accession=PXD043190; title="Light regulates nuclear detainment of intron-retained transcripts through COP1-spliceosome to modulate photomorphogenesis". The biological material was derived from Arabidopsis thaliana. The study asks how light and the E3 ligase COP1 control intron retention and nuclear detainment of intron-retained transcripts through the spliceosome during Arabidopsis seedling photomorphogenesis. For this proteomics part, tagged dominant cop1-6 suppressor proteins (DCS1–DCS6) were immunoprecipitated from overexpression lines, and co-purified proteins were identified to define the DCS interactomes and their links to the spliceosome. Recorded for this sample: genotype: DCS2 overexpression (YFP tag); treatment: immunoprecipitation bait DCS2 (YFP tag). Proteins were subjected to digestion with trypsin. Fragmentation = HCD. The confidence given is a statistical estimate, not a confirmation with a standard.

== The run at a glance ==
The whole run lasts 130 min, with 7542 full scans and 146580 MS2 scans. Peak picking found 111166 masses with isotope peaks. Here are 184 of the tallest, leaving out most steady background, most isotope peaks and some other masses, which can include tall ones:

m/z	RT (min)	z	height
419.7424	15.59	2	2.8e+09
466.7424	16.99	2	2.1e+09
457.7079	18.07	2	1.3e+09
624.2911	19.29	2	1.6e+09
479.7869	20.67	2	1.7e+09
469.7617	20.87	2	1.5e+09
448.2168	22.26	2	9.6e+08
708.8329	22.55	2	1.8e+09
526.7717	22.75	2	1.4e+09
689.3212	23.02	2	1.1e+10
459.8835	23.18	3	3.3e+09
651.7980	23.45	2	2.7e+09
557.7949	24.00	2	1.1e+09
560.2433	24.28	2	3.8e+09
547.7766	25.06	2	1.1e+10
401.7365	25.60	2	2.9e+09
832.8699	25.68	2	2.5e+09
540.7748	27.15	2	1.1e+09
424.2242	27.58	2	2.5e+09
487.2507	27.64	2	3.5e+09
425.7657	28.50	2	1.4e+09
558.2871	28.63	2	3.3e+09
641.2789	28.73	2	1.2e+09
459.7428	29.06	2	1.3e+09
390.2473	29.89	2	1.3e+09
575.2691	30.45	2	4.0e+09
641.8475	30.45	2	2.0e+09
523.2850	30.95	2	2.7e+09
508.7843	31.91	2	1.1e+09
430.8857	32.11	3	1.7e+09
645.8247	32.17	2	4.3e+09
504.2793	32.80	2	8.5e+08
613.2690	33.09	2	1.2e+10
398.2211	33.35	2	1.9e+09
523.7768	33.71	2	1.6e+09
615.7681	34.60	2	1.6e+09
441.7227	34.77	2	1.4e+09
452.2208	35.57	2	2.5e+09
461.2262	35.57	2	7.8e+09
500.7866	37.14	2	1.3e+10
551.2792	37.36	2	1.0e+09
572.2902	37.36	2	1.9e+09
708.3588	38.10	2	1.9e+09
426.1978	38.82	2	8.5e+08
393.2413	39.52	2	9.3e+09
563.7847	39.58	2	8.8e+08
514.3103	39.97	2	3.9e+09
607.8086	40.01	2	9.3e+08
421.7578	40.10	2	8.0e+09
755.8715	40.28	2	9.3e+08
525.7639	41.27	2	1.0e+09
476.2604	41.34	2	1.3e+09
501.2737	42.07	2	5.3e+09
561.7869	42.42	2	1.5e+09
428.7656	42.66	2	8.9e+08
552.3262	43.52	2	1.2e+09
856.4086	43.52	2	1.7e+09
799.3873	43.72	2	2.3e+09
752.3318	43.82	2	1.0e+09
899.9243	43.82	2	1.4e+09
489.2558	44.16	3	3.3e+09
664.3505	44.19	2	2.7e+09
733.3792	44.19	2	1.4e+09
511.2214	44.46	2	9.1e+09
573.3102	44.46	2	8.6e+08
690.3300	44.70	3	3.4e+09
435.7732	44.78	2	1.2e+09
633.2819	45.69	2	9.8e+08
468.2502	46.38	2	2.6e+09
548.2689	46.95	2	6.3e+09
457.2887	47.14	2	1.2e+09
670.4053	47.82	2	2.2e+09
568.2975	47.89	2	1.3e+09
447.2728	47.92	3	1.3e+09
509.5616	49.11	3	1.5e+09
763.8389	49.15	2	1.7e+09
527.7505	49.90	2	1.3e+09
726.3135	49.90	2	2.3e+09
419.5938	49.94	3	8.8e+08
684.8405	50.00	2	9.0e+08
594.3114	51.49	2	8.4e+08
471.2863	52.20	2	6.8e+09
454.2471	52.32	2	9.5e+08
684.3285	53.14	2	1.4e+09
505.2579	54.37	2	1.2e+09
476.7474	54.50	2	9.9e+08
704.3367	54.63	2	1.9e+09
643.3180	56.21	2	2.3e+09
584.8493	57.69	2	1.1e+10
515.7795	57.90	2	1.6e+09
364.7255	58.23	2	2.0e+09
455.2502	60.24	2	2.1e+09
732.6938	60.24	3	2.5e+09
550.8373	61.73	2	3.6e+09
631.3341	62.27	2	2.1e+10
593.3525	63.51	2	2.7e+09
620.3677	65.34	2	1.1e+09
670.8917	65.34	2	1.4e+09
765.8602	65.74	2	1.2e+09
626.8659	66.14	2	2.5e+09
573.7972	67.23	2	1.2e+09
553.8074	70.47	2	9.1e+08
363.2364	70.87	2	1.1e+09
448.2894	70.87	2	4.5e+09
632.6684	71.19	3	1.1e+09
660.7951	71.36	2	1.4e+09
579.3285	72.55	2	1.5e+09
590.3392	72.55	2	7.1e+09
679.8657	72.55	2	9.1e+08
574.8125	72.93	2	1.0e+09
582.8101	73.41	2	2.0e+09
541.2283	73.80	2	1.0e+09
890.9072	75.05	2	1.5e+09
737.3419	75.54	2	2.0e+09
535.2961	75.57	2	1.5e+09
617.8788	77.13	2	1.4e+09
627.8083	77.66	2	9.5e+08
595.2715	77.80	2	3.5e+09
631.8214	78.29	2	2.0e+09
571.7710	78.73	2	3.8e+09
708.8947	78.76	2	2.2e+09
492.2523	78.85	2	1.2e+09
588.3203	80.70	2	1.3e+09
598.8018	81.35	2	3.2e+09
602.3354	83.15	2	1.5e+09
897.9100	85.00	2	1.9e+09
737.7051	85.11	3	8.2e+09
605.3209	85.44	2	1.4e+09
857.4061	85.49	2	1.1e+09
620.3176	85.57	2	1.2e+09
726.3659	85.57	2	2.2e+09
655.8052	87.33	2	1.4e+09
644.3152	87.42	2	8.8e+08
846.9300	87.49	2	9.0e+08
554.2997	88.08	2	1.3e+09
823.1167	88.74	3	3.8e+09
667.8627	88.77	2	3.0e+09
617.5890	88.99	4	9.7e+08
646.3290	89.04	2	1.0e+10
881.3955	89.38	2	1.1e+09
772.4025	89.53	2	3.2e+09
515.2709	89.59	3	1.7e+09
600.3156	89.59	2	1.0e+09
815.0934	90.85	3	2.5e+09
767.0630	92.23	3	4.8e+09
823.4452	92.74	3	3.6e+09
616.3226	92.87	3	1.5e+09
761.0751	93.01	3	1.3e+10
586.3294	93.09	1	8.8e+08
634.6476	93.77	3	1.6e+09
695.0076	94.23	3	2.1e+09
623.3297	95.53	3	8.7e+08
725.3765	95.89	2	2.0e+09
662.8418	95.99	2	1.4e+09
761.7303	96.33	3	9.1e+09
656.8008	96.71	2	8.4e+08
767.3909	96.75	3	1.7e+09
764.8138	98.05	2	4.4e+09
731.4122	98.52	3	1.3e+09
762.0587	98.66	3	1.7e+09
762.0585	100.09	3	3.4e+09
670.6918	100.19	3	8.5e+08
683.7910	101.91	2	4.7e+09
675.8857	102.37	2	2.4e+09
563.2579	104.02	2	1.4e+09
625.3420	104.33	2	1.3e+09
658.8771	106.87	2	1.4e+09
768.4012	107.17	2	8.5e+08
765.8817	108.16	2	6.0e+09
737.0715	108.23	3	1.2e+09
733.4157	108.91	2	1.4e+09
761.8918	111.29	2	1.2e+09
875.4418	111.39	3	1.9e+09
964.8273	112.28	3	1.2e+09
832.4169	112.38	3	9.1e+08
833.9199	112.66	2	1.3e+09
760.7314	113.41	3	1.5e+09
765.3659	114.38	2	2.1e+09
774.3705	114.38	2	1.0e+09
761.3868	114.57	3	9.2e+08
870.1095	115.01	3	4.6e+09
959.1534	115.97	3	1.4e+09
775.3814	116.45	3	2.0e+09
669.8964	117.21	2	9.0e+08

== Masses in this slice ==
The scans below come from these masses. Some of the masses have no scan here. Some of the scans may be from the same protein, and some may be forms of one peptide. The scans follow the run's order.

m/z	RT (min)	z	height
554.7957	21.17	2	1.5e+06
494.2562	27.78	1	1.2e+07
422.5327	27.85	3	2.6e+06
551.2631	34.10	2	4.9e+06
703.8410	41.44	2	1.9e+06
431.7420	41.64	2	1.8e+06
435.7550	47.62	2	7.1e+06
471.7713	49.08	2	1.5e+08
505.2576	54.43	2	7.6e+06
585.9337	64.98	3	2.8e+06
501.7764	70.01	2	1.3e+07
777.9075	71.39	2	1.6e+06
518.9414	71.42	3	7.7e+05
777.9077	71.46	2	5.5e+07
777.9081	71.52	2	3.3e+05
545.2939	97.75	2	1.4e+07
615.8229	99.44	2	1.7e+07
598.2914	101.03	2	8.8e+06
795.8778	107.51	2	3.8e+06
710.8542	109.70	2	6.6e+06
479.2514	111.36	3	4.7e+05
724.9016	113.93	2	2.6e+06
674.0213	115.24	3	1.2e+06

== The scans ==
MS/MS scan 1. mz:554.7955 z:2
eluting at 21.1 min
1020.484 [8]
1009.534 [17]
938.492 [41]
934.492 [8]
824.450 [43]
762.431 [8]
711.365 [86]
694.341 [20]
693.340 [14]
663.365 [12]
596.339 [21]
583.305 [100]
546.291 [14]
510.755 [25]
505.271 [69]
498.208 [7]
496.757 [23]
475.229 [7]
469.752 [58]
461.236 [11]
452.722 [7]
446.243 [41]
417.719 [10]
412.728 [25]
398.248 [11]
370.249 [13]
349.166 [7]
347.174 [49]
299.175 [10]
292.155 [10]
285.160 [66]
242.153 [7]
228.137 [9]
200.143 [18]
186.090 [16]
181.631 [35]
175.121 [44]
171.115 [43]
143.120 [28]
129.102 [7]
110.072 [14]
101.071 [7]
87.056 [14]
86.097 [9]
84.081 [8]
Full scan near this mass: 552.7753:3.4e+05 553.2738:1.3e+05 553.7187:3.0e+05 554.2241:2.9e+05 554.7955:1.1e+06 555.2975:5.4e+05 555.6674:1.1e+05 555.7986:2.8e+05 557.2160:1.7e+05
Ions assigned:
175.121,y1
347.174,y3
446.243,y4
583.305,y5
292.155,y5^2+
711.365,y6
824.450,y7
412.728,y7^2+
938.492,y8
469.752,y8^2+
1009.534,y9
505.271,y9^2+
171.115,b2
285.160,b3
398.248,b4
663.365,b6
762.431,b7
934.492,b9
694.341,y6-17
461.236,y8-17^2+
496.757,y9-17^2+
143.120,a2
370.249,a4
546.291,p-17^2+
186.090,int. AN
200.143,int. NL-28
228.137,int. NL
242.153,int. LQ
299.175,int. ANL
86.097,L/I immonium
87.056,N immonium
101.071,Q immonium
110.072,H immonium
First choice: VANLQHVGDR, probability 99%
From: Clathrin heavy chain 1 (CHC1, Q0WNJ6) (or a close relative)

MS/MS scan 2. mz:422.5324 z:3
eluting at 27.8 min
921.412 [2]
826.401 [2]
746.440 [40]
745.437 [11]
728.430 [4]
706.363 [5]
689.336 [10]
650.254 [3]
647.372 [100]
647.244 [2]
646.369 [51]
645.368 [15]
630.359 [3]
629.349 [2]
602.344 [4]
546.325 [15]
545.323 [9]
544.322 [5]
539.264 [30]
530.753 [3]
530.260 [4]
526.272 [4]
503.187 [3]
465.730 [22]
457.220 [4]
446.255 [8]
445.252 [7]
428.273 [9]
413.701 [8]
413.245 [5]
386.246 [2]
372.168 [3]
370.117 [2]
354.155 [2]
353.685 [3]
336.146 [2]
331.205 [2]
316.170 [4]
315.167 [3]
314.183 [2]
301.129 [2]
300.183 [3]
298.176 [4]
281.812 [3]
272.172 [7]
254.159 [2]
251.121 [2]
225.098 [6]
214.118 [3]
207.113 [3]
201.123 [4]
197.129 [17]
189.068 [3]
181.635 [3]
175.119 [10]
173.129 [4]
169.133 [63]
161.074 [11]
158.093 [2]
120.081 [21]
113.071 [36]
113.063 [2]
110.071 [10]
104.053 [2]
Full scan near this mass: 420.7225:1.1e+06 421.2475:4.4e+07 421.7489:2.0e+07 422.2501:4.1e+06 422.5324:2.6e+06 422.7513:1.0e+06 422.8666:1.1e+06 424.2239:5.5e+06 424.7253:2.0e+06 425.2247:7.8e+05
Ions assigned:
175.119,y1
272.172,y2
428.273,y3
706.363,y5
353.685,y5^2+
465.730,y7^2+
539.264,y8^2+
189.068,b2
158.093,y1-17
254.159,y2-18
526.272,y4-17
689.336,y5-17
826.401,y6-17
413.701,y6-17^2+
457.220,y7-17^2+
530.260,y8-18^2+
530.753,y8-17^2+
161.074,a2
354.155,int. FSH-18
372.168,int. FSH
503.187,int. SHYD
104.053,M immonium
110.071,H immonium
120.081,F immonium
First choice: GMFSHYDRPR, probability 99%
From: Clathrin heavy chain 1 (CHC1, Q0WNJ6)

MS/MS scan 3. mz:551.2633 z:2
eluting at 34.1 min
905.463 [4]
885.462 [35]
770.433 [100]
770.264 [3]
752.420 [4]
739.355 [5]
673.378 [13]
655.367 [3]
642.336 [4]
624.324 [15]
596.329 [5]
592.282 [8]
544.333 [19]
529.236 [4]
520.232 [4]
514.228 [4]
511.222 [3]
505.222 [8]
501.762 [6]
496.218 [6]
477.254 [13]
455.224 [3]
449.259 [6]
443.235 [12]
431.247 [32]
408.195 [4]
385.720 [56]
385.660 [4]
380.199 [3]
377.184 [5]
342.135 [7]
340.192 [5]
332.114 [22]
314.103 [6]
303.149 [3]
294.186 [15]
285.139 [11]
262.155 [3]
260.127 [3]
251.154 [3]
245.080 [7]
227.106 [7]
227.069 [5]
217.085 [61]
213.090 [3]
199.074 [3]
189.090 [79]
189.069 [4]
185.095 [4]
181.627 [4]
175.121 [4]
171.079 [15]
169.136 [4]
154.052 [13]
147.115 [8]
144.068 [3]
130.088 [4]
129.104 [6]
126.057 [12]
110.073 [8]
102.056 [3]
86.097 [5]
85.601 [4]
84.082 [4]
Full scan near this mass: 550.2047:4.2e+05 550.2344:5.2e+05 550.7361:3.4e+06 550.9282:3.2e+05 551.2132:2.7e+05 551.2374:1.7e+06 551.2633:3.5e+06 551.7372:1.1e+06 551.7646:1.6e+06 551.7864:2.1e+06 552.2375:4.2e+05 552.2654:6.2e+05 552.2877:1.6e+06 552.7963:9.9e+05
Ions assigned:
147.115,y1
294.186,y2
431.247,y3
544.333,y4
673.378,y5
770.433,y6
385.720,y6^2+
885.462,y7
443.235,y7^2+
217.085,b2
332.114,b3
129.104,y1-18
130.088,y1-17
655.367,y5-18
752.420,y6-18
199.074,b2-18
314.103,b3-18
189.090,a2
185.095,int. DP-28
213.090,int. DP
227.069,int. ED-18
227.106,int. PE
245.080,int. ED
251.154,int. IH
285.139,int. HF
340.192,int. PEI
342.135,int. EDP
380.199,int. EIH
455.224,int. DPEI
477.254,int. PEIH
624.324,int. PEIHF
84.082,K-17 immonium
86.097,L/I immonium
102.056,E immonium
110.073,H immonium
First choice: SEDPEIHFK, probability 99%
From: Clathrin heavy chain 1 (CHC1, Q0WNJ6) (or a close relative)

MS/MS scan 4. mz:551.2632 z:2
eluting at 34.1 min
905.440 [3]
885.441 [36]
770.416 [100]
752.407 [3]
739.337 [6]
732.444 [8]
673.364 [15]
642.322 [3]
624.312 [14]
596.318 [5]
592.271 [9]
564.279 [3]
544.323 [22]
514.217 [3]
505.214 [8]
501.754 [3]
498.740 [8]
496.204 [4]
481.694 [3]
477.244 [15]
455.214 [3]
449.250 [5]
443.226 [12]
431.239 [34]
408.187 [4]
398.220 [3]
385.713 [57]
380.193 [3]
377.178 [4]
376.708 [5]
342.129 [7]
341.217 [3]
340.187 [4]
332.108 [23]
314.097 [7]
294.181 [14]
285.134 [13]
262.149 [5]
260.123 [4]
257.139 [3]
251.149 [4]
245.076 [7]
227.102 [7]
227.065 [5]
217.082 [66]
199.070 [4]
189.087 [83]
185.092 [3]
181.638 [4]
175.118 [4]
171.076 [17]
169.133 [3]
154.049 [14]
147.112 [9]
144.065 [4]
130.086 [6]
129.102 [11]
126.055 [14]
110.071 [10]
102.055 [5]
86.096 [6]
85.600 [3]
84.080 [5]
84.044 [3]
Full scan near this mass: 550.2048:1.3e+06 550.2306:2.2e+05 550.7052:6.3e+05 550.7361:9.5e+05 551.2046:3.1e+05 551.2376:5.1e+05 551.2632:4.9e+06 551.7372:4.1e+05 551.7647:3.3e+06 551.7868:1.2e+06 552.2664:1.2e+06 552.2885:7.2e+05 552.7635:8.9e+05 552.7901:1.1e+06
Same precursor as scan 3 and at about the same time. Shared peaks include scan 3's y1, y2, y3, y4, y5, y6, y6^2+ and y7^2+.
Ions assigned:
147.112,y1
294.181,y2
431.239,y3
544.323,y4
673.364,y5
770.416,y6
385.713,y6^2+
885.441,y7
443.226,y7^2+
217.082,b2
332.108,b3
129.102,y1-18
130.086,y1-17
752.407,y6-18
376.708,y6-18^2+
498.740,y8-18^2+
199.070,b2-18
314.097,b3-18
189.087,a2
227.065,int. ED-18
227.102,int. PE
245.076,int. ED
251.149,int. IH
257.139,int. HF-28
285.134,int. HF
340.187,int. PEI
342.129,int. EDP
380.193,int. EIH
398.220,int. IHF
455.214,int. DPEI
477.244,int. PEIH
624.312,int. PEIHF
84.044,E-18 immonium
84.080,K-17 immonium
86.096,L/I immonium
102.055,E immonium
110.071,H immonium
First choice: SEDPEIHFK, probability 99%
From: Clathrin heavy chain 1 (CHC1, Q0WNJ6) (or a close relative)

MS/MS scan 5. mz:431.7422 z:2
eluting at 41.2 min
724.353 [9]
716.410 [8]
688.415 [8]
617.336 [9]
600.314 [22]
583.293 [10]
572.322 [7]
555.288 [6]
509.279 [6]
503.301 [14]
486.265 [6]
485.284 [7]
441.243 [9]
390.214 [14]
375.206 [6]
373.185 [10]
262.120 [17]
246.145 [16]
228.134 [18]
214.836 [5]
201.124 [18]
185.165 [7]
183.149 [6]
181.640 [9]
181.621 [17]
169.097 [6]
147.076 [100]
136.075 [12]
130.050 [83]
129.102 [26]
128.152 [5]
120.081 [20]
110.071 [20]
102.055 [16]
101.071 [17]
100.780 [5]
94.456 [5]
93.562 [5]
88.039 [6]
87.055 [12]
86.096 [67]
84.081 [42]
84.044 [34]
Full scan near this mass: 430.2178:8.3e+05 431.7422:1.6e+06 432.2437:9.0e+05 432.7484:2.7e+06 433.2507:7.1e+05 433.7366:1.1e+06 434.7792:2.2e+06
Ions assigned:
147.076,y1
246.145,y2
390.214,b3
503.301,b4
617.336,b5
716.410,b6
130.050,y1-17
228.134,y2-18
373.185,b3-17
485.284,b4-18
600.314,b5-17
688.415,a6
262.120,int. FN
375.206,int. FNL
441.243,int. NLNV
84.044,Q-17 immonium
84.081,K-17 immonium
86.096,L/I immonium
87.055,N immonium
101.071,Q immonium
120.081,F immonium
First choice: KFNLNVQ, probability 95%
From: Clathrin heavy chain 1 (CHC1, Q0WNJ6) (or a close relative)

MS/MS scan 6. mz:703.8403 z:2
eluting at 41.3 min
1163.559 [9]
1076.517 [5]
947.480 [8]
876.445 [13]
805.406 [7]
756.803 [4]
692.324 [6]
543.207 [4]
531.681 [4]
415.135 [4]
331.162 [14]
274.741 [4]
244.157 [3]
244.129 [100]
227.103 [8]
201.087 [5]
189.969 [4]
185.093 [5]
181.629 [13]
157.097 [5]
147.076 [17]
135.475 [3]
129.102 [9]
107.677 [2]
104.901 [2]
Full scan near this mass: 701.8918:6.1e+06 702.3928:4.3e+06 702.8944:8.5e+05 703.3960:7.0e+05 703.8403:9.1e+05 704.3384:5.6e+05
Ions assigned:
147.076,y1
244.129,y2
331.162,y3
692.324,b6
805.406,b7
876.445,b8
947.480,b9
1076.517,b10
1163.559,b11
227.103,y2-17
157.097,int. SP-28
185.093,int. SP
201.087,int. EA
First choice: YKEAAELAAESPQ, probability 99%
From: Clathrin heavy chain 1 (CHC1, Q0WNJ6) (or a close relative)

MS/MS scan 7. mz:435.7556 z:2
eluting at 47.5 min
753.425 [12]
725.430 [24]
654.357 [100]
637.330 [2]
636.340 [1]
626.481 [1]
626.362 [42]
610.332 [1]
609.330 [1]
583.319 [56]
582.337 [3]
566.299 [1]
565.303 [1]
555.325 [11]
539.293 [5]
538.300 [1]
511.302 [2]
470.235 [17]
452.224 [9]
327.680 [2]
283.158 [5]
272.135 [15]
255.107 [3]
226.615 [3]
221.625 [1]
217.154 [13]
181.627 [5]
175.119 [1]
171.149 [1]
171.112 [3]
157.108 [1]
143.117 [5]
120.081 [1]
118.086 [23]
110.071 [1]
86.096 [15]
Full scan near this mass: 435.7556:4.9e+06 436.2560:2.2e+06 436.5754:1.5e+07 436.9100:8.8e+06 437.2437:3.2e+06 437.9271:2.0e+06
Ions assigned:
118.086,y1
217.154,y2
272.135,b2
470.235,b4
583.319,b5
654.357,b6
327.680,b6^2+
753.425,b7
255.107,b2-17
452.224,b4-18
226.615,b4-18^2+
565.303,b5-18
283.158,b5-18^2+
636.340,b6-18
637.330,b6-17
555.325,a5
626.362,a6
725.430,a7
143.117,int. AV-28
171.112,int. AV
86.096,L/I immonium
First choice: RDPTLAVV, probability 99%
From: Clathrin heavy chain 1 (CHC1, Q0WNJ6) (or a close relative)

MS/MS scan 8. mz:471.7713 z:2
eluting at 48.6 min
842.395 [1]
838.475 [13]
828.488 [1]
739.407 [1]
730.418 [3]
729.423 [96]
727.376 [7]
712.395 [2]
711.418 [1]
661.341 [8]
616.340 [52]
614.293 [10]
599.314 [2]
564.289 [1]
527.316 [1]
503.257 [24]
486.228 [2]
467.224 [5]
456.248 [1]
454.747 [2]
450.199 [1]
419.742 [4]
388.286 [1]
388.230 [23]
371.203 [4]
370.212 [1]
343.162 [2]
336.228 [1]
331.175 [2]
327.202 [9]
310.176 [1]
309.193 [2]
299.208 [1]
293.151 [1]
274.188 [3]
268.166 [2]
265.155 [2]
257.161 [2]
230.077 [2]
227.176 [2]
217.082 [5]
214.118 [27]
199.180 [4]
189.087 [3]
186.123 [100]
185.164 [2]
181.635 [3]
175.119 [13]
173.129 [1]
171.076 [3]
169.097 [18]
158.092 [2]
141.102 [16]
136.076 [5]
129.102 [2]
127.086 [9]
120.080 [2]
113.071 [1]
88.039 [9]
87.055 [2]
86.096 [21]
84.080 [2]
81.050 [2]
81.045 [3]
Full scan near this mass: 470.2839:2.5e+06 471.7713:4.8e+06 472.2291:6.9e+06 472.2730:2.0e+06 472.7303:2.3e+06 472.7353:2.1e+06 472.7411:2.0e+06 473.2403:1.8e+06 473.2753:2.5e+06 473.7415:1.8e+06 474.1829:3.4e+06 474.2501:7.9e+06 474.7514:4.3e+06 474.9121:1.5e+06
Ions assigned:
175.119,y1
274.188,y2
388.230,y3
503.257,y4
616.340,y5
729.423,y6
828.488,y7
214.118,b2
327.202,b3
158.092,y1-17
257.161,y2-17
371.203,y3-17
486.228,y4-17
599.314,y5-17
711.418,y6-18
712.395,y6-17
309.193,b3-18
310.176,b3-17
87.055,a1
186.123,a2
299.208,a3
199.180,int. LL-28
227.176,int. LL
230.077,int. DN
343.162,int. LDN
456.248,int. LLDN
86.096,L/I immonium
88.039,D immonium
First choice: NVLLDNVR, probability 99%
From: Clathrin heavy chain 1 (CHC1, Q0WNJ6) (or a close relative)

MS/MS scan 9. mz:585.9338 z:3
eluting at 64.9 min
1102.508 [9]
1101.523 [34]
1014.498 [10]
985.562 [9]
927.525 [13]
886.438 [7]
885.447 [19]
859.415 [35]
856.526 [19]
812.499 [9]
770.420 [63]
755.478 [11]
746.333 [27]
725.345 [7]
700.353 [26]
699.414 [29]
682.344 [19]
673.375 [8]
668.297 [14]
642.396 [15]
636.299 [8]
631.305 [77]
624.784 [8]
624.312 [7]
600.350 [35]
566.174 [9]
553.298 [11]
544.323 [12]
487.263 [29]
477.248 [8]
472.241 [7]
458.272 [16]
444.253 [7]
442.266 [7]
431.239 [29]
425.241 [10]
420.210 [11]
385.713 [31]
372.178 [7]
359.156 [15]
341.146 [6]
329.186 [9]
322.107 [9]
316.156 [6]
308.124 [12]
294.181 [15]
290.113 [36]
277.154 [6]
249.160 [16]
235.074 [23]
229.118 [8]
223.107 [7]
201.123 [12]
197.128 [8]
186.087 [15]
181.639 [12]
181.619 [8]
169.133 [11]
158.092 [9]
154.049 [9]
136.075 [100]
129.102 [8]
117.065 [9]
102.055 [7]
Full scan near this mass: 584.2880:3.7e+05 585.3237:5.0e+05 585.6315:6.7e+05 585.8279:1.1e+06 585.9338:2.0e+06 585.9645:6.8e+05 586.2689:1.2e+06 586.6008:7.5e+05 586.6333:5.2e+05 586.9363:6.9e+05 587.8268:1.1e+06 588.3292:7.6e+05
Relative to scan 3, this peptide measures about 654.27 Da heavier. Recurring here: that scan's y2, y3, y4, y5, y6, y6^2+ and y7.
Ions assigned:
294.181,y2
431.239,y3
544.323,y4
673.375,y5
770.420,y6
385.713,y6^2+
885.447,y7
1014.498,y8
1101.523,y9
624.784,y10^2+
668.297,y11^2+
308.124,b3
129.102,y1-18
277.154,y2-17
636.299,y11-64^2+
290.113,b3-18
117.065,a2
322.107,int. SM[Oxidation]S
477.248,int. PEIH
624.312,int. PEIHF
102.055,E immonium
136.075,Y immonium
First choice: GSYLSM[Oxidation]SEDPEIHFK, probability 99%
From: Clathrin heavy chain 1 (CHC1, Q0WNJ6) (or a close relative)

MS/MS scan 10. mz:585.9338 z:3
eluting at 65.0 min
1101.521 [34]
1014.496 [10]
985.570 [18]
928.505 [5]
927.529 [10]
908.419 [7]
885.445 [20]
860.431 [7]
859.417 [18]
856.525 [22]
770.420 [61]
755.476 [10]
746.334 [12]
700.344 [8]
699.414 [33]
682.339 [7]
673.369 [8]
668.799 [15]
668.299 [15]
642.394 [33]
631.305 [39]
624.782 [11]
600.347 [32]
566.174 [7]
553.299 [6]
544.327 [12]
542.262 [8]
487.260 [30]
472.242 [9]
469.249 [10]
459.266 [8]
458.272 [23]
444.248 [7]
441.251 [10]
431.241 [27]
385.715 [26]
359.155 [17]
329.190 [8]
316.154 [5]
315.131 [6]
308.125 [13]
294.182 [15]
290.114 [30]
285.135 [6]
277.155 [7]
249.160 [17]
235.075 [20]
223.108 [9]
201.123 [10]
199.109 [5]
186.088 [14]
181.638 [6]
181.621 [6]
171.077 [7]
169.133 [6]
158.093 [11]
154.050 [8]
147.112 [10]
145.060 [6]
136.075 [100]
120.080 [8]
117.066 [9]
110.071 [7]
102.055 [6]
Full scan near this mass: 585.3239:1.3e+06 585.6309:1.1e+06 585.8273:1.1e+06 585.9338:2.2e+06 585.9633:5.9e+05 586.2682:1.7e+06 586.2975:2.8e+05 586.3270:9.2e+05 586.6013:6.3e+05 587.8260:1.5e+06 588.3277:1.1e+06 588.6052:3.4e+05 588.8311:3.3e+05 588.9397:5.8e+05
The same precursor as scan 9 and at about the same time. Shared peaks include scan 9's y5, y6, y6^2+, y7, y8, y9, y10^2+ and y11^2+.
Ions assigned:
147.112,y1
294.182,y2
431.241,y3
544.327,y4
673.369,y5
770.420,y6
385.715,y6^2+
885.445,y7
1014.496,y8
1101.521,y9
624.782,y10^2+
668.299,y11^2+
145.060,b2
308.125,b3
277.155,y2-17
542.262,y9-18^2+
290.114,b3-18
117.066,a2
201.123,int. LS
235.075,int. SM[Oxidation]
285.135,int. HF
102.055,E immonium
110.071,H immonium
120.080,F immonium
136.075,Y immonium
668.799,y11^2+ iso1
First choice: GSYLSM[Oxidation]SEDPEIHFK, probability 99%
From: Clathrin heavy chain 1 (CHC1, Q0WNJ6) (or a close relative)

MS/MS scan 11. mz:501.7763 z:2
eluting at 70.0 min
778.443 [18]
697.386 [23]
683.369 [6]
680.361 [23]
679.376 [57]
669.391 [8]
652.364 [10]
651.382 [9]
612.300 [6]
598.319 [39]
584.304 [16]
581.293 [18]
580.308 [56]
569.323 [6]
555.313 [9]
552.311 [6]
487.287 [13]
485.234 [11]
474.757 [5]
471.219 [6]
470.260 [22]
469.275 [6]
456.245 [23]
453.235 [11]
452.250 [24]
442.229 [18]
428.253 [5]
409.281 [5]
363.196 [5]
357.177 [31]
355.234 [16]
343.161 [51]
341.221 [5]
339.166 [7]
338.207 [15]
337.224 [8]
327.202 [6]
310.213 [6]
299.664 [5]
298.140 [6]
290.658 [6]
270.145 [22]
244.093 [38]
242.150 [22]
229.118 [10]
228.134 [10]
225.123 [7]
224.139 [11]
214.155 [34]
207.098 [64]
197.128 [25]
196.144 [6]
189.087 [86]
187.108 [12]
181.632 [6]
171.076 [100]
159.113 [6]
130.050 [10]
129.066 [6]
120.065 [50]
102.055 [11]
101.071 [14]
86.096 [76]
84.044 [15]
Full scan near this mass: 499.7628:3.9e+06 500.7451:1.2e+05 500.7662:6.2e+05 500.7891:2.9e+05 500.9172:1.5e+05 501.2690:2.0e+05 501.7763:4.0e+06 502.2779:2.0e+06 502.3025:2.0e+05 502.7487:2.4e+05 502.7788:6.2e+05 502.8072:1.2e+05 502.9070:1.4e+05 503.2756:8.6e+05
Ions assigned:
120.065,y1
207.098,y2
242.150,b2
355.234,b3
470.260,b4
598.319,b5
697.386,b6
102.055,y1-18
189.087,y2-18
224.139,b2-18
225.123,b2-17
337.224,b3-18
338.207,b3-17
452.250,b4-18
453.235,b4-17
580.308,b5-18
581.293,b5-17
679.376,b6-18
680.361,b6-17
778.443,b7-18
101.071,a1
214.155,a2
669.391,a6
159.113,int. VS-28
187.108,int. VS
228.134,int. QV
229.118,int. ID
244.093,int. DQ
327.202,int. QVV
343.161,int. DQV
357.177,int. IDQ
442.229,int. DQVV
456.245,int. IDQV
84.044,Q-17 immonium
86.096,L/I immonium
First choice: QLIDQVVST, probability 99%
From: Clathrin heavy chain 1 (CHC1, Q0WNJ6) (or a close relative)

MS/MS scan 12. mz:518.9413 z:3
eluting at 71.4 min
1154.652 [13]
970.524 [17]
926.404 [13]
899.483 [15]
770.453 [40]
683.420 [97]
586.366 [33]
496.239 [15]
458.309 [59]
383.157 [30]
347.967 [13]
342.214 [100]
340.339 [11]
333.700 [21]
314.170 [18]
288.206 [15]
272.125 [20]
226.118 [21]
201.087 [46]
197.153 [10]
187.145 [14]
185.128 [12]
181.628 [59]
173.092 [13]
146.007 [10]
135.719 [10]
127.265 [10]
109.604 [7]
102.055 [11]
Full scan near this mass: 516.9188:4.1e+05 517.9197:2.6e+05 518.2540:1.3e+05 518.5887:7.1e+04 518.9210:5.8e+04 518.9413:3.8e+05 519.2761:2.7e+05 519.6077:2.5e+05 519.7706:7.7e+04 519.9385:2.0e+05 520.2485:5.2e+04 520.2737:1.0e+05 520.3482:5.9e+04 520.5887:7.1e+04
Ions assigned:
288.206,y2
458.309,y4
586.366,y5
683.420,y6
342.214,y6^2+
770.453,y7
970.524,y9
1154.652,y11
201.087,b2
272.125,b3
333.700,y6-17^2+
383.157,b4-18
496.239,b5-18
102.055,a1
173.092,a2
185.128,int. LA
226.118,int. PQ
314.170,int. AEL
First choice: EAAELAAESPQGILR, probability 99%
From: Clathrin heavy chain 1 (CHC1, Q0WNJ6) (or a close relative)

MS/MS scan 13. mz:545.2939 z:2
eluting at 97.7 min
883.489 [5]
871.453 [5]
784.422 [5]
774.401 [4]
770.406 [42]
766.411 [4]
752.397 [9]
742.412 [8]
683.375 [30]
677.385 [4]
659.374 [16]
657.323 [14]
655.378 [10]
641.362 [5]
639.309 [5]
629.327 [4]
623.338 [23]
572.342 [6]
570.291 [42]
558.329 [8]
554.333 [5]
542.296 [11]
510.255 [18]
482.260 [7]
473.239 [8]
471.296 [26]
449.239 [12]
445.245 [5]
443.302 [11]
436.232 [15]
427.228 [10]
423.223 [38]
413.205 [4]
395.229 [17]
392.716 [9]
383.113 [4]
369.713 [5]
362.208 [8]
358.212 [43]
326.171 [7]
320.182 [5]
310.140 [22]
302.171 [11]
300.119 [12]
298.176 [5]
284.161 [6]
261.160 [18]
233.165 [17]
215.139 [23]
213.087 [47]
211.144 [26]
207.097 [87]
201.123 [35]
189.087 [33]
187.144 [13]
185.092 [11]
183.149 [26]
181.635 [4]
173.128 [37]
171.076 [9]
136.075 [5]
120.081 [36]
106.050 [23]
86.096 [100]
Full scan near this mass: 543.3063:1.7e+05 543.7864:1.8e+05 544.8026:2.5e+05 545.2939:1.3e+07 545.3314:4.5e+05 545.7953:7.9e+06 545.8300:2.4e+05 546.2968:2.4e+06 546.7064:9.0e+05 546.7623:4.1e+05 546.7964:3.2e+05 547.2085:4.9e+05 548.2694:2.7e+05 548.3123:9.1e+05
Ions assigned:
106.050,y1
207.097,y2
320.182,y3
677.385,y6
201.123,b2
298.176,b3
413.205,b4
510.255,b5
623.338,b6
770.406,b7
883.489,b8
189.087,y2-18
302.171,y3-18
449.239,y4-18
659.374,y6-18
774.401,y7-18
871.453,y8-18
752.397,b7-18
173.128,a2
482.260,a5
742.412,a7
183.149,int. PI-28
185.092,int. SP
187.144,int. LT-28
211.144,int. PI
213.087,int. PD
215.139,int. LT
233.165,int. IF-28
261.160,int. IF
300.119,int. SPD
310.140,int. PDP
326.171,int. DPI
358.212,int. PIF
362.208,int. FLT
423.223,int. PDPI
471.296,int. PIFL
473.239,int. DPIF
570.291,int. PDPIF
572.342,int. PIFLT
683.375,int. PDPIFL
86.096,L/I immonium
120.081,F immonium
First choice: ISPDPIFLTS, probability 99%
From: Clathrin heavy chain 1 (CHC1, Q0WNJ6) (or a close relative)

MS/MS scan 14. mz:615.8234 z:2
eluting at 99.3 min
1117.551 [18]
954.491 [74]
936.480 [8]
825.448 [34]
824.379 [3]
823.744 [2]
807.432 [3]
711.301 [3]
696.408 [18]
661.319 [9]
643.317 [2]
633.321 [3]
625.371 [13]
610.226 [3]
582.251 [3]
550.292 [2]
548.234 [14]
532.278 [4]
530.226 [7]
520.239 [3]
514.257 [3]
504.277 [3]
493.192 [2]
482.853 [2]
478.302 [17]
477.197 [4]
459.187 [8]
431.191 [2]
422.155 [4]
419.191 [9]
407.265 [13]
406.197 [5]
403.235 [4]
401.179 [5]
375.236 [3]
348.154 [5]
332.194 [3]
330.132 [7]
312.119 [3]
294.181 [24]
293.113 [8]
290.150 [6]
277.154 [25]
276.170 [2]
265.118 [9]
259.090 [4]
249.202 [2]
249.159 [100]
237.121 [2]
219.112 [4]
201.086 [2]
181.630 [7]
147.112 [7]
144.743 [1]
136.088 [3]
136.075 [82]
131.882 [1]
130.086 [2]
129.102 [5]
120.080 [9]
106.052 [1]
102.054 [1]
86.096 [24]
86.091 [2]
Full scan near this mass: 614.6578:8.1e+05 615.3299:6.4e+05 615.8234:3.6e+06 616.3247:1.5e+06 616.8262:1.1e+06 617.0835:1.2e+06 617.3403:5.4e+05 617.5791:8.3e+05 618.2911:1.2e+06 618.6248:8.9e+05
Ions assigned:
147.112,y1
294.181,y2
407.265,y3
478.302,y4
625.371,y5
696.408,y6
825.448,y7
954.491,y8
1117.551,y9
277.154,b2
406.197,b3
824.379,b7
129.102,y1-18
130.086,y1-17
276.170,y2-18
807.432,y7-18
936.480,y8-18
249.159,a2
201.086,int. EA
219.112,int. AF
259.090,int. EE
265.118,int. YE-28
290.150,int. AFA
293.113,int. YE
332.194,int. FAI
348.154,int. EAF
403.235,int. AFAI
419.191,int. EAFA
422.155,int. YEE
477.197,int. EEAF
493.192,int. YEEA
86.096,L/I immonium
102.054,E immonium
120.080,F immonium
136.075,Y immonium
First choice: LYEEAFAIFK, probability 99%
From: Clathrin heavy chain 1 (CHC1, Q0WNJ6) (or a close relative)

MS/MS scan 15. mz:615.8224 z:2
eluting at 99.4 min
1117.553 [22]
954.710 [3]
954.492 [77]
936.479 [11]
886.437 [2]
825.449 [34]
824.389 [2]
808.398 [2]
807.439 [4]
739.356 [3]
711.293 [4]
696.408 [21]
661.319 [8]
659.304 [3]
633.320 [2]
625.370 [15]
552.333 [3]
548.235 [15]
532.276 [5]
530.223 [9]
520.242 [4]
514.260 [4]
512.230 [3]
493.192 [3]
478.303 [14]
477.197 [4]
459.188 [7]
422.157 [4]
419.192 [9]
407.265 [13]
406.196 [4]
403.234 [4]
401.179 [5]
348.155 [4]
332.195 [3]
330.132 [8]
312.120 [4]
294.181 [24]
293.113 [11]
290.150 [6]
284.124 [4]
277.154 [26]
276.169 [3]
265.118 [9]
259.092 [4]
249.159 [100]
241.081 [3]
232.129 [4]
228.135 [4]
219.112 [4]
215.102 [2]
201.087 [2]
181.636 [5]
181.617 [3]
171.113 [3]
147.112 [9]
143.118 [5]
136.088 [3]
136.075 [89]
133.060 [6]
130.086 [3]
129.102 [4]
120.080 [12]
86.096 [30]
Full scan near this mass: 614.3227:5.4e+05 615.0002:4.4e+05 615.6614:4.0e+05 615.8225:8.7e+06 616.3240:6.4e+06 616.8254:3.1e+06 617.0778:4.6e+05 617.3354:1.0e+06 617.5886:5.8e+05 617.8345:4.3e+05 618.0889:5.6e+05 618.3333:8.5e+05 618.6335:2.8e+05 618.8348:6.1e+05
Same precursor as scan 14 and at about the same time. The peaks in common include that scan's y2, y3, y4, y5, y6, y7, y8 and y9.
Ions assigned:
147.112,y1
294.181,y2
407.265,y3
478.303,y4
625.370,y5
696.408,y6
825.449,y7
954.492,y8
1117.553,y9
277.154,b2
406.196,b3
824.389,b7
129.102,y1-18
130.086,y1-17
276.169,y2-18
807.439,y7-18
936.479,y8-18
249.159,a2
201.087,int. EA
219.112,int. AF
241.081,int. EE-18
259.092,int. EE
265.118,int. YE-28
290.150,int. AFA
293.113,int. YE
332.195,int. FAI
348.155,int. EAF
403.234,int. AFAI
419.192,int. EAFA
422.157,int. YEE
477.197,int. EEAF
493.192,int. YEEA
86.096,L/I immonium
120.080,F immonium
136.075,Y immonium
First choice: LYEEAFAIFK, probability 99%
From: Clathrin heavy chain 1 (CHC1, Q0WNJ6) (or a close relative)

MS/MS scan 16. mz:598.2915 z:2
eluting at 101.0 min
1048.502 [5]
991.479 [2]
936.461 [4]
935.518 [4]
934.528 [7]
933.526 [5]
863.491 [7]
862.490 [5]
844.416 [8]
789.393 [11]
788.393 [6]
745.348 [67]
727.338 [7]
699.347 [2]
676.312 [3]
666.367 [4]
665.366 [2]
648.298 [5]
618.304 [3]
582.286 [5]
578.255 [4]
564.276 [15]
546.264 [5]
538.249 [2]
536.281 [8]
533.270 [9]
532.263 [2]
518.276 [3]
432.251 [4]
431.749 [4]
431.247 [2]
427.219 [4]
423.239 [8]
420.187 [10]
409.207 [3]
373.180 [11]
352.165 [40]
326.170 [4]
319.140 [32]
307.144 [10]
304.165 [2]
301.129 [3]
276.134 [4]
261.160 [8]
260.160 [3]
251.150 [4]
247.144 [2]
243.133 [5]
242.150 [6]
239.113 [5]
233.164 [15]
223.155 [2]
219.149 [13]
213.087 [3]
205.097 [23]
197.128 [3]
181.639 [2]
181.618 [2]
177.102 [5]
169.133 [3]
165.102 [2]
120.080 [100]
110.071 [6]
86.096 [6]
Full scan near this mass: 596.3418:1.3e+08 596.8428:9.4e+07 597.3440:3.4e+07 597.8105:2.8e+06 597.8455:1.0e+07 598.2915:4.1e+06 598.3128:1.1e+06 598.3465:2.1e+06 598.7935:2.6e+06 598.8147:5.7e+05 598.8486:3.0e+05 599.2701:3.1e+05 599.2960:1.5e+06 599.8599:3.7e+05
Ions assigned:
319.140,y2
420.187,y3
533.270,y4
648.298,y5
745.348,y6
373.180,y6^2+
844.416,y7
991.479,y8
1048.502,y9
205.097,b2
352.165,b3
301.129,y2-18
727.338,y6-18
177.102,a2
169.133,int. VP-28
197.128,int. VP
213.087,int. PD
219.149,int. FV-28
239.113,int. TH
247.144,int. FV
304.165,int. GFV
326.170,int. PDL
427.219,int. PDLT
564.276,int. PDLTH
86.096,L/I immonium
110.071,H immonium
120.080,F immonium
First choice: FGFVPDLTHY, probability 99%
From: Clathrin heavy chain 1 (CHC1, Q0WNJ6)

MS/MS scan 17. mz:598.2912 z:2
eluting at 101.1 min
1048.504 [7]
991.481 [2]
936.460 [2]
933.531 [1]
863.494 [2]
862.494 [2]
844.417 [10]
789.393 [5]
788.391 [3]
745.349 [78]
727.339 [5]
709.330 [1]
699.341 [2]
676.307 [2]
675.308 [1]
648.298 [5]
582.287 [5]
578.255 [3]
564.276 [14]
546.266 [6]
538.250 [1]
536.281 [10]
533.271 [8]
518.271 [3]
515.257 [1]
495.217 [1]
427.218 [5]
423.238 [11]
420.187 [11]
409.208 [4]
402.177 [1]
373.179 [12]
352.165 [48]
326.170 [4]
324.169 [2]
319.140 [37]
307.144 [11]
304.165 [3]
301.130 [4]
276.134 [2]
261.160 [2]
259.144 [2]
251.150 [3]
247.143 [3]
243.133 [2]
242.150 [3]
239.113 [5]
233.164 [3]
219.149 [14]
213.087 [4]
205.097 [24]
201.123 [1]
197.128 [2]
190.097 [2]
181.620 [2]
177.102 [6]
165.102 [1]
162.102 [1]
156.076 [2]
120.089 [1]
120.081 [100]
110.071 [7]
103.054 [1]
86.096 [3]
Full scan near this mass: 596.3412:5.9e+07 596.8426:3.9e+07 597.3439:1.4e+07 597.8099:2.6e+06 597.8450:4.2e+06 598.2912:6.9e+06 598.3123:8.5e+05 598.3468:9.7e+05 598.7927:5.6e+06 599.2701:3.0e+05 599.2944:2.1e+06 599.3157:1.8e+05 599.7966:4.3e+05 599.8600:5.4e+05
The same precursor as scan 16 and at about the same time. The peaks in common include scan 16's y3, y4, y5, y6, y6^2+, y7, y8 and y9.
Ions assigned:
319.140,y2
420.187,y3
533.271,y4
648.298,y5
745.349,y6
373.179,y6^2+
844.417,y7
991.481,y8
1048.504,y9
205.097,b2
352.165,b3
301.130,y2-18
402.177,y3-18
515.257,y4-18
727.339,y6-18
177.102,a2
324.169,a3
197.128,int. VP
213.087,int. PD
219.149,int. FV-28
239.113,int. TH
247.143,int. FV
304.165,int. GFV
326.170,int. PDL
427.218,int. PDLT
564.276,int. PDLTH
86.096,L/I immonium
110.071,H immonium
120.081,F immonium
First choice: FGFVPDLTHY, probability 99%
From: Clathrin heavy chain 1 (CHC1, Q0WNJ6)

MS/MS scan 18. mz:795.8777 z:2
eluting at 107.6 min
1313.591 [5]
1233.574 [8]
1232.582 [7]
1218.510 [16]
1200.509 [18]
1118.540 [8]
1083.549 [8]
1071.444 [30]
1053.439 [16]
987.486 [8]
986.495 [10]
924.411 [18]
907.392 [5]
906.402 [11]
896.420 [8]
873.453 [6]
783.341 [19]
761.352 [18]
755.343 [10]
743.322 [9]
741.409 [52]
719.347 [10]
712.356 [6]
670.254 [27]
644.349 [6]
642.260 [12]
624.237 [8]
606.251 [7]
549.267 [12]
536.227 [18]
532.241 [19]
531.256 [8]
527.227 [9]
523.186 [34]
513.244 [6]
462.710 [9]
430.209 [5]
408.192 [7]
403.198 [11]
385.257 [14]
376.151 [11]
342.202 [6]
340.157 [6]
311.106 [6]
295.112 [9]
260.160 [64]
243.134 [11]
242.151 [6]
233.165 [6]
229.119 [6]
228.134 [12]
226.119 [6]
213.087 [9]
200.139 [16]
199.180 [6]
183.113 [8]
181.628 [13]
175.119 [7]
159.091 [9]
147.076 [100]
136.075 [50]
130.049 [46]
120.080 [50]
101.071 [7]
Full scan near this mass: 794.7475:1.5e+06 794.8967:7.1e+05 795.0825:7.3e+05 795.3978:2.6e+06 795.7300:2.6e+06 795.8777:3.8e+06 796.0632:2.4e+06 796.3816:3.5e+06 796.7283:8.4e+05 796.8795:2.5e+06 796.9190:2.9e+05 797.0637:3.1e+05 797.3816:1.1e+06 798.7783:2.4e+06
Ions assigned:
147.076,y1
260.160,y2
228.134,b2
549.267,b5
761.352,b7
924.411,b8
1071.444,b9
1218.510,b10
130.049,y1-17
242.151,y2-18
243.134,y2-17
430.209,b4-18
531.256,b5-18
532.241,b5-17
906.402,b8-18
907.392,b8-17
1053.439,b9-18
1200.509,b10-18
1313.591,b11-18
101.071,a1
200.139,a2
896.420,a8
213.087,int. PD
295.112,int. M[Oxidation]F
311.106,int. YM[Oxidation]
376.151,int. PDY
408.192,int. M[Oxidation]FL
523.186,int. PDYM[Oxidation]
670.254,int. PDYM[Oxidation]F
783.341,int. PDYM[Oxidation]FL
120.080,F immonium
136.075,Y immonium
First choice: QVGYTPDYM[Oxidation]FLLQ, probability 99%
From: Clathrin heavy chain 1 (CHC1, Q0WNJ6)

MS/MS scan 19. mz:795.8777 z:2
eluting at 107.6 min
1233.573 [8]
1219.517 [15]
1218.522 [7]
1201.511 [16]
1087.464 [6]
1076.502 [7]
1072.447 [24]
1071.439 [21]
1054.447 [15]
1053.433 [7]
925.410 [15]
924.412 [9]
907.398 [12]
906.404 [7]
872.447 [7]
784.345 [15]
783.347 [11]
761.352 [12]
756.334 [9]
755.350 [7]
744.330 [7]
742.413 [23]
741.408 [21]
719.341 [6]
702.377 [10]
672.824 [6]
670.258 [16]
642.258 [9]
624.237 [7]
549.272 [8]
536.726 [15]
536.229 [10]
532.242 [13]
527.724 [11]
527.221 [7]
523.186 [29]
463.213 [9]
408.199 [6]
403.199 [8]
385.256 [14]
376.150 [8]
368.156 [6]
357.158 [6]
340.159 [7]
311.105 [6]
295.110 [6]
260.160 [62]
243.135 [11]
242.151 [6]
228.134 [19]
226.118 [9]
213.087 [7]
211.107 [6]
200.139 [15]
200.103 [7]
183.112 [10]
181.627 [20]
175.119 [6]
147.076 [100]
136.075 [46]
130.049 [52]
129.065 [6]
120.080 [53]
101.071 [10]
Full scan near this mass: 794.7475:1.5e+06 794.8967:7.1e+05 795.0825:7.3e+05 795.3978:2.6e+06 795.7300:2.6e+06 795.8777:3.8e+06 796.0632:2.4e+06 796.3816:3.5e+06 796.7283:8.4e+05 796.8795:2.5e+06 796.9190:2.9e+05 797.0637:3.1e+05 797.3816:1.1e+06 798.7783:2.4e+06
Same precursor as scan 18 and at about the same time. The peaks in common include that scan's b2, b5, b7, b8, b9, b10, y1 and y2.
Ions assigned:
147.076,y1
260.160,y2
228.134,b2
549.272,b5
761.352,b7
924.412,b8
1071.439,b9
1218.522,b10
129.065,y1-18
130.049,y1-17
242.151,y2-18
243.135,y2-17
211.107,b2-17
532.242,b5-17
744.330,b7-17
906.404,b8-18
907.398,b8-17
1053.433,b9-18
1201.511,b10-17
101.071,a1
200.139,a2
213.087,int. PD
295.110,int. M[Oxidation]F
311.105,int. YM[Oxidation]
376.150,int. PDY
523.186,int. PDYM[Oxidation]
670.258,int. PDYM[Oxidation]F
120.080,F immonium
136.075,Y immonium
1072.447,b9 iso1
First choice: QVGYTPDYM[Oxidation]FLLQ, probability 99%
From: Clathrin heavy chain 1 (CHC1, Q0WNJ6)

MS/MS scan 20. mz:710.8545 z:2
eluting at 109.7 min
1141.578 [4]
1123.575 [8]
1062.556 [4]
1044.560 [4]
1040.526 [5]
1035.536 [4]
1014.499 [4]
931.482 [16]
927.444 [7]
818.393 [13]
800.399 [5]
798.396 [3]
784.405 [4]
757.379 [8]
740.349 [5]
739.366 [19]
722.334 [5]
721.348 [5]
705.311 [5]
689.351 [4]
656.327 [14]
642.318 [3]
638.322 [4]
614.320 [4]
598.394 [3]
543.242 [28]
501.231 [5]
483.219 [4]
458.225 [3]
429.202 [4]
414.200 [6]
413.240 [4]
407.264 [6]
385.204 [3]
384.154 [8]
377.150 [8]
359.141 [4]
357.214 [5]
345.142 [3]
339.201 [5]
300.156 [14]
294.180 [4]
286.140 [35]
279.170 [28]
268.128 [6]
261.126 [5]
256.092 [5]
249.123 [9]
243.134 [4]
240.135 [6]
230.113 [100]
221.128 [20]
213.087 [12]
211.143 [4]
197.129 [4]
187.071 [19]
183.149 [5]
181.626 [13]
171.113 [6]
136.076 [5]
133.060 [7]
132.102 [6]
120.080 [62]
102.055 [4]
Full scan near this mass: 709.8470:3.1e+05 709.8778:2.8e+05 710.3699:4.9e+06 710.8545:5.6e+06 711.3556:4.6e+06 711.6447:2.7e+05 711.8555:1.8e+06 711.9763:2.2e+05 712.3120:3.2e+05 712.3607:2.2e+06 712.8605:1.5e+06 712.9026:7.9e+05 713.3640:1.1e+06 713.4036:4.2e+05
Ions assigned:
133.060,y1
230.113,y2
377.150,y3
171.113,b2
300.156,b3
413.240,b4
818.393,b7
931.482,b8
1044.560,b9
213.087,y2-17
359.141,y3-18
102.055,E immonium
120.080,F immonium
First choice: LGEIEEFILM[Oxidation]PN, probability 99%
From: Clathrin heavy chain 1 (CHC1, Q0WNJ6) (or a close relative)

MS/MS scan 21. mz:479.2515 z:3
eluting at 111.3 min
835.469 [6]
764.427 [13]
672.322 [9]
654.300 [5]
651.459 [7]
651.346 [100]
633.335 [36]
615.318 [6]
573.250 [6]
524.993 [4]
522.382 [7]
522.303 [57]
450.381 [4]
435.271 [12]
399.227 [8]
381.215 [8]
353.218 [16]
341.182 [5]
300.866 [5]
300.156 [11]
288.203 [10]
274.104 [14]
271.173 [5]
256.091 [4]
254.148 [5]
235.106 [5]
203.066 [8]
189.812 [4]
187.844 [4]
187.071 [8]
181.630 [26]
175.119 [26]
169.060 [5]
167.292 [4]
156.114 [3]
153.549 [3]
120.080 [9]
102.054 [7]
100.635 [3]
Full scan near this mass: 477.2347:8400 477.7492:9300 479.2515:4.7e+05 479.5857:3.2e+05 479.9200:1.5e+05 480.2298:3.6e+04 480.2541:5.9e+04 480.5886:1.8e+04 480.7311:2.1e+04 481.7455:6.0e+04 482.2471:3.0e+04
Ions assigned:
175.119,y1
288.203,y2
435.271,y3
522.303,y4
651.346,y5
764.427,y6
835.469,y7
187.071,b2
300.156,b3
399.227,b4
672.322,b7
271.173,y2-17
633.335,y5-18
169.060,b2-18
381.215,b4-18
654.300,b7-18
102.054,a1
203.066,int. SD
235.106,int. SF
256.091,int. SDA-18
274.104,int. SDA
120.080,F immonium
First choice: EGLVSDAIESFIR, probability 99%
From: Clathrin heavy chain 1 (CHC1, Q0WNJ6) (or a close relative)

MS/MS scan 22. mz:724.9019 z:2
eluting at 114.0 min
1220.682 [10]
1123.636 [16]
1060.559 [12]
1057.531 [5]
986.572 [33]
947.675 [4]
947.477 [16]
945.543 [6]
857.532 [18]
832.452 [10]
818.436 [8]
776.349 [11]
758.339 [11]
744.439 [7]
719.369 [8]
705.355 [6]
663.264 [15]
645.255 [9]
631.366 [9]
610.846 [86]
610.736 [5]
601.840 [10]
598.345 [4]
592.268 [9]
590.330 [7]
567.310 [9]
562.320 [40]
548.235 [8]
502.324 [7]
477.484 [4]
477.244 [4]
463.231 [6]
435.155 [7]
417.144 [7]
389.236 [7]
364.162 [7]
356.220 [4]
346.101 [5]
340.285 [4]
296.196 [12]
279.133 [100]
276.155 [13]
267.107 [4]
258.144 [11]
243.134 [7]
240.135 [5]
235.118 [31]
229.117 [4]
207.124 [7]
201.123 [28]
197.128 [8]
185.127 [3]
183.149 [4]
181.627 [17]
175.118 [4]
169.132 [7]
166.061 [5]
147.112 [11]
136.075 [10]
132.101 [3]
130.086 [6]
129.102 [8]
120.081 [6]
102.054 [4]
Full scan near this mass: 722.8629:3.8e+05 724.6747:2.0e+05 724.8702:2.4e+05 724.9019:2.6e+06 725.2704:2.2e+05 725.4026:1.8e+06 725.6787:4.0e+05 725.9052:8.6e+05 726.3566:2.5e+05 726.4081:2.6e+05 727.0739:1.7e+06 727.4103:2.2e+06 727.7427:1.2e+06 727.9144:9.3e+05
Ions assigned:
147.112,y1
276.155,y2
389.236,y3
502.324,y4
631.366,y5
744.439,y6
857.532,y7
986.572,y8
1123.636,y9
562.320,y9^2+
1220.682,y10
610.846,y10^2+
229.117,b2
463.231,b4
592.268,b5
705.355,b6
818.436,b7
947.477,b8
1060.559,b9
129.102,y1-18
130.086,y1-17
258.144,y2-18
601.840,y10-18^2+
201.123,a2
207.124,int. PH-28
235.118,int. PH
243.134,int. EL
267.107,int. HE
364.162,int. PHE
477.244,int. LPHE
590.330,int. PHELI
719.369,int. PHELIE
102.054,E immonium
First choice: DLPHELIELLEK, probability 99%
From: Clathrin heavy chain 1 (CHC1, Q0WNJ6) (or a close relative)

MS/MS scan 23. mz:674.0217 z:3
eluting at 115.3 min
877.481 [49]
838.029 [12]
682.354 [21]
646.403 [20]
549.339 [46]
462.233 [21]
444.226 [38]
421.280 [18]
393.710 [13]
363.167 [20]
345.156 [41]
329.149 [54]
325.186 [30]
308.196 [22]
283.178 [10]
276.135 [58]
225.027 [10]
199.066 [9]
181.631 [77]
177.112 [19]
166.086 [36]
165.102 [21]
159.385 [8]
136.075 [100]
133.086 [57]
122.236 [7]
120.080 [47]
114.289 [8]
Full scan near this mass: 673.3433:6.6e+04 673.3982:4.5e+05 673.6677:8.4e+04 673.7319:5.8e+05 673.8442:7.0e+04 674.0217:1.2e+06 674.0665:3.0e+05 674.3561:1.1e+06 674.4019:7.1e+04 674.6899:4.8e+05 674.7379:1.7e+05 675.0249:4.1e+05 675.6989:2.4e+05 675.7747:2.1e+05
Ions assigned:
166.086,y1
329.149,y2
877.481,y7
276.135,b2
363.167,b3
462.233,b4
345.156,b3-18
444.226,b4-18
308.196,int. PPL
325.186,int. PVQ
421.280,int. PPLL
549.339,int. PPLLQ
120.080,F immonium
136.075,Y immonium
First choice: FQSVPVQAGQTPPLLQYF, probability 90%
From: Clathrin heavy chain 1 (CHC1, Q0WNJ6) (or a close relative)

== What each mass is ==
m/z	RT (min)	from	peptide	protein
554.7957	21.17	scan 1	VANLQHVGDR	CHC1 (or a close relative)
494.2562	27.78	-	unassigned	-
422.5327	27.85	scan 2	GMFSHYDRPR	CHC1
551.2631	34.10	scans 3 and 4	SEDPEIHFK	CHC1 (or a close relative)
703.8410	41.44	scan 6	YKEAAELAAESPQ	CHC1 (or a close relative)
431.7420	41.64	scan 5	KFNLNVQ	CHC1 (or a close relative)
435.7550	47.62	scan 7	RDPTLAVV	CHC1 (or a close relative)
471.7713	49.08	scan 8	NVLLDNVR	CHC1 (or a close relative)
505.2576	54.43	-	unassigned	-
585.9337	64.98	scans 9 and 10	GSYLSM[Oxidation]SEDPEIHFK	CHC1 (or a close relative)
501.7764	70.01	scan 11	QLIDQVVST	CHC1 (or a close relative)
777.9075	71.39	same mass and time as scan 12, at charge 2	EAAELAAESPQGILR	CHC1 (or a close relative)
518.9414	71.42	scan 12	EAAELAAESPQGILR	CHC1 (or a close relative)
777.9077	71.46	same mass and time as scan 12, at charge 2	EAAELAAESPQGILR	CHC1 (or a close relative)
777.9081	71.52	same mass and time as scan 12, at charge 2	EAAELAAESPQGILR	CHC1 (or a close relative)
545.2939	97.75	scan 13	ISPDPIFLTS	CHC1 (or a close relative)
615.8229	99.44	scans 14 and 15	LYEEAFAIFK	CHC1 (or a close relative)
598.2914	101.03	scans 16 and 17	FGFVPDLTHY	CHC1
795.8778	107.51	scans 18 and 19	QVGYTPDYM[Oxidation]FLLQ	CHC1
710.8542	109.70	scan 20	LGEIEEFILM[Oxidation]PN	CHC1 (or a close relative)
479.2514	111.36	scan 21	EGLVSDAIESFIR	CHC1 (or a close relative)
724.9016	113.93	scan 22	DLPHELIELLEK	CHC1 (or a close relative)
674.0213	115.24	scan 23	FQSVPVQAGQTPPLLQYF	CHC1 (or a close relative)

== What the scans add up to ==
- Scans 1, 2, 3, 4, 5, 6, 7, 8, 9, 10, 11, 12, 13, 14, 15, 16, 17, 18, 19, 20, 21, 22 and 23: 18 peptides of Clathrin heavy chain 1 (CHC1, Q0WNJ6). These scans cover residues 311-320, 390-406, 414-431, 520-532, 617-626, 730-744, 795-804, 926-933, 983-991, 1013-1024, 1078-1094, 1097-1104, 1132-1144 and 1197-1218 of its 1705 residues. 15 of the peptides could also come from a close relative.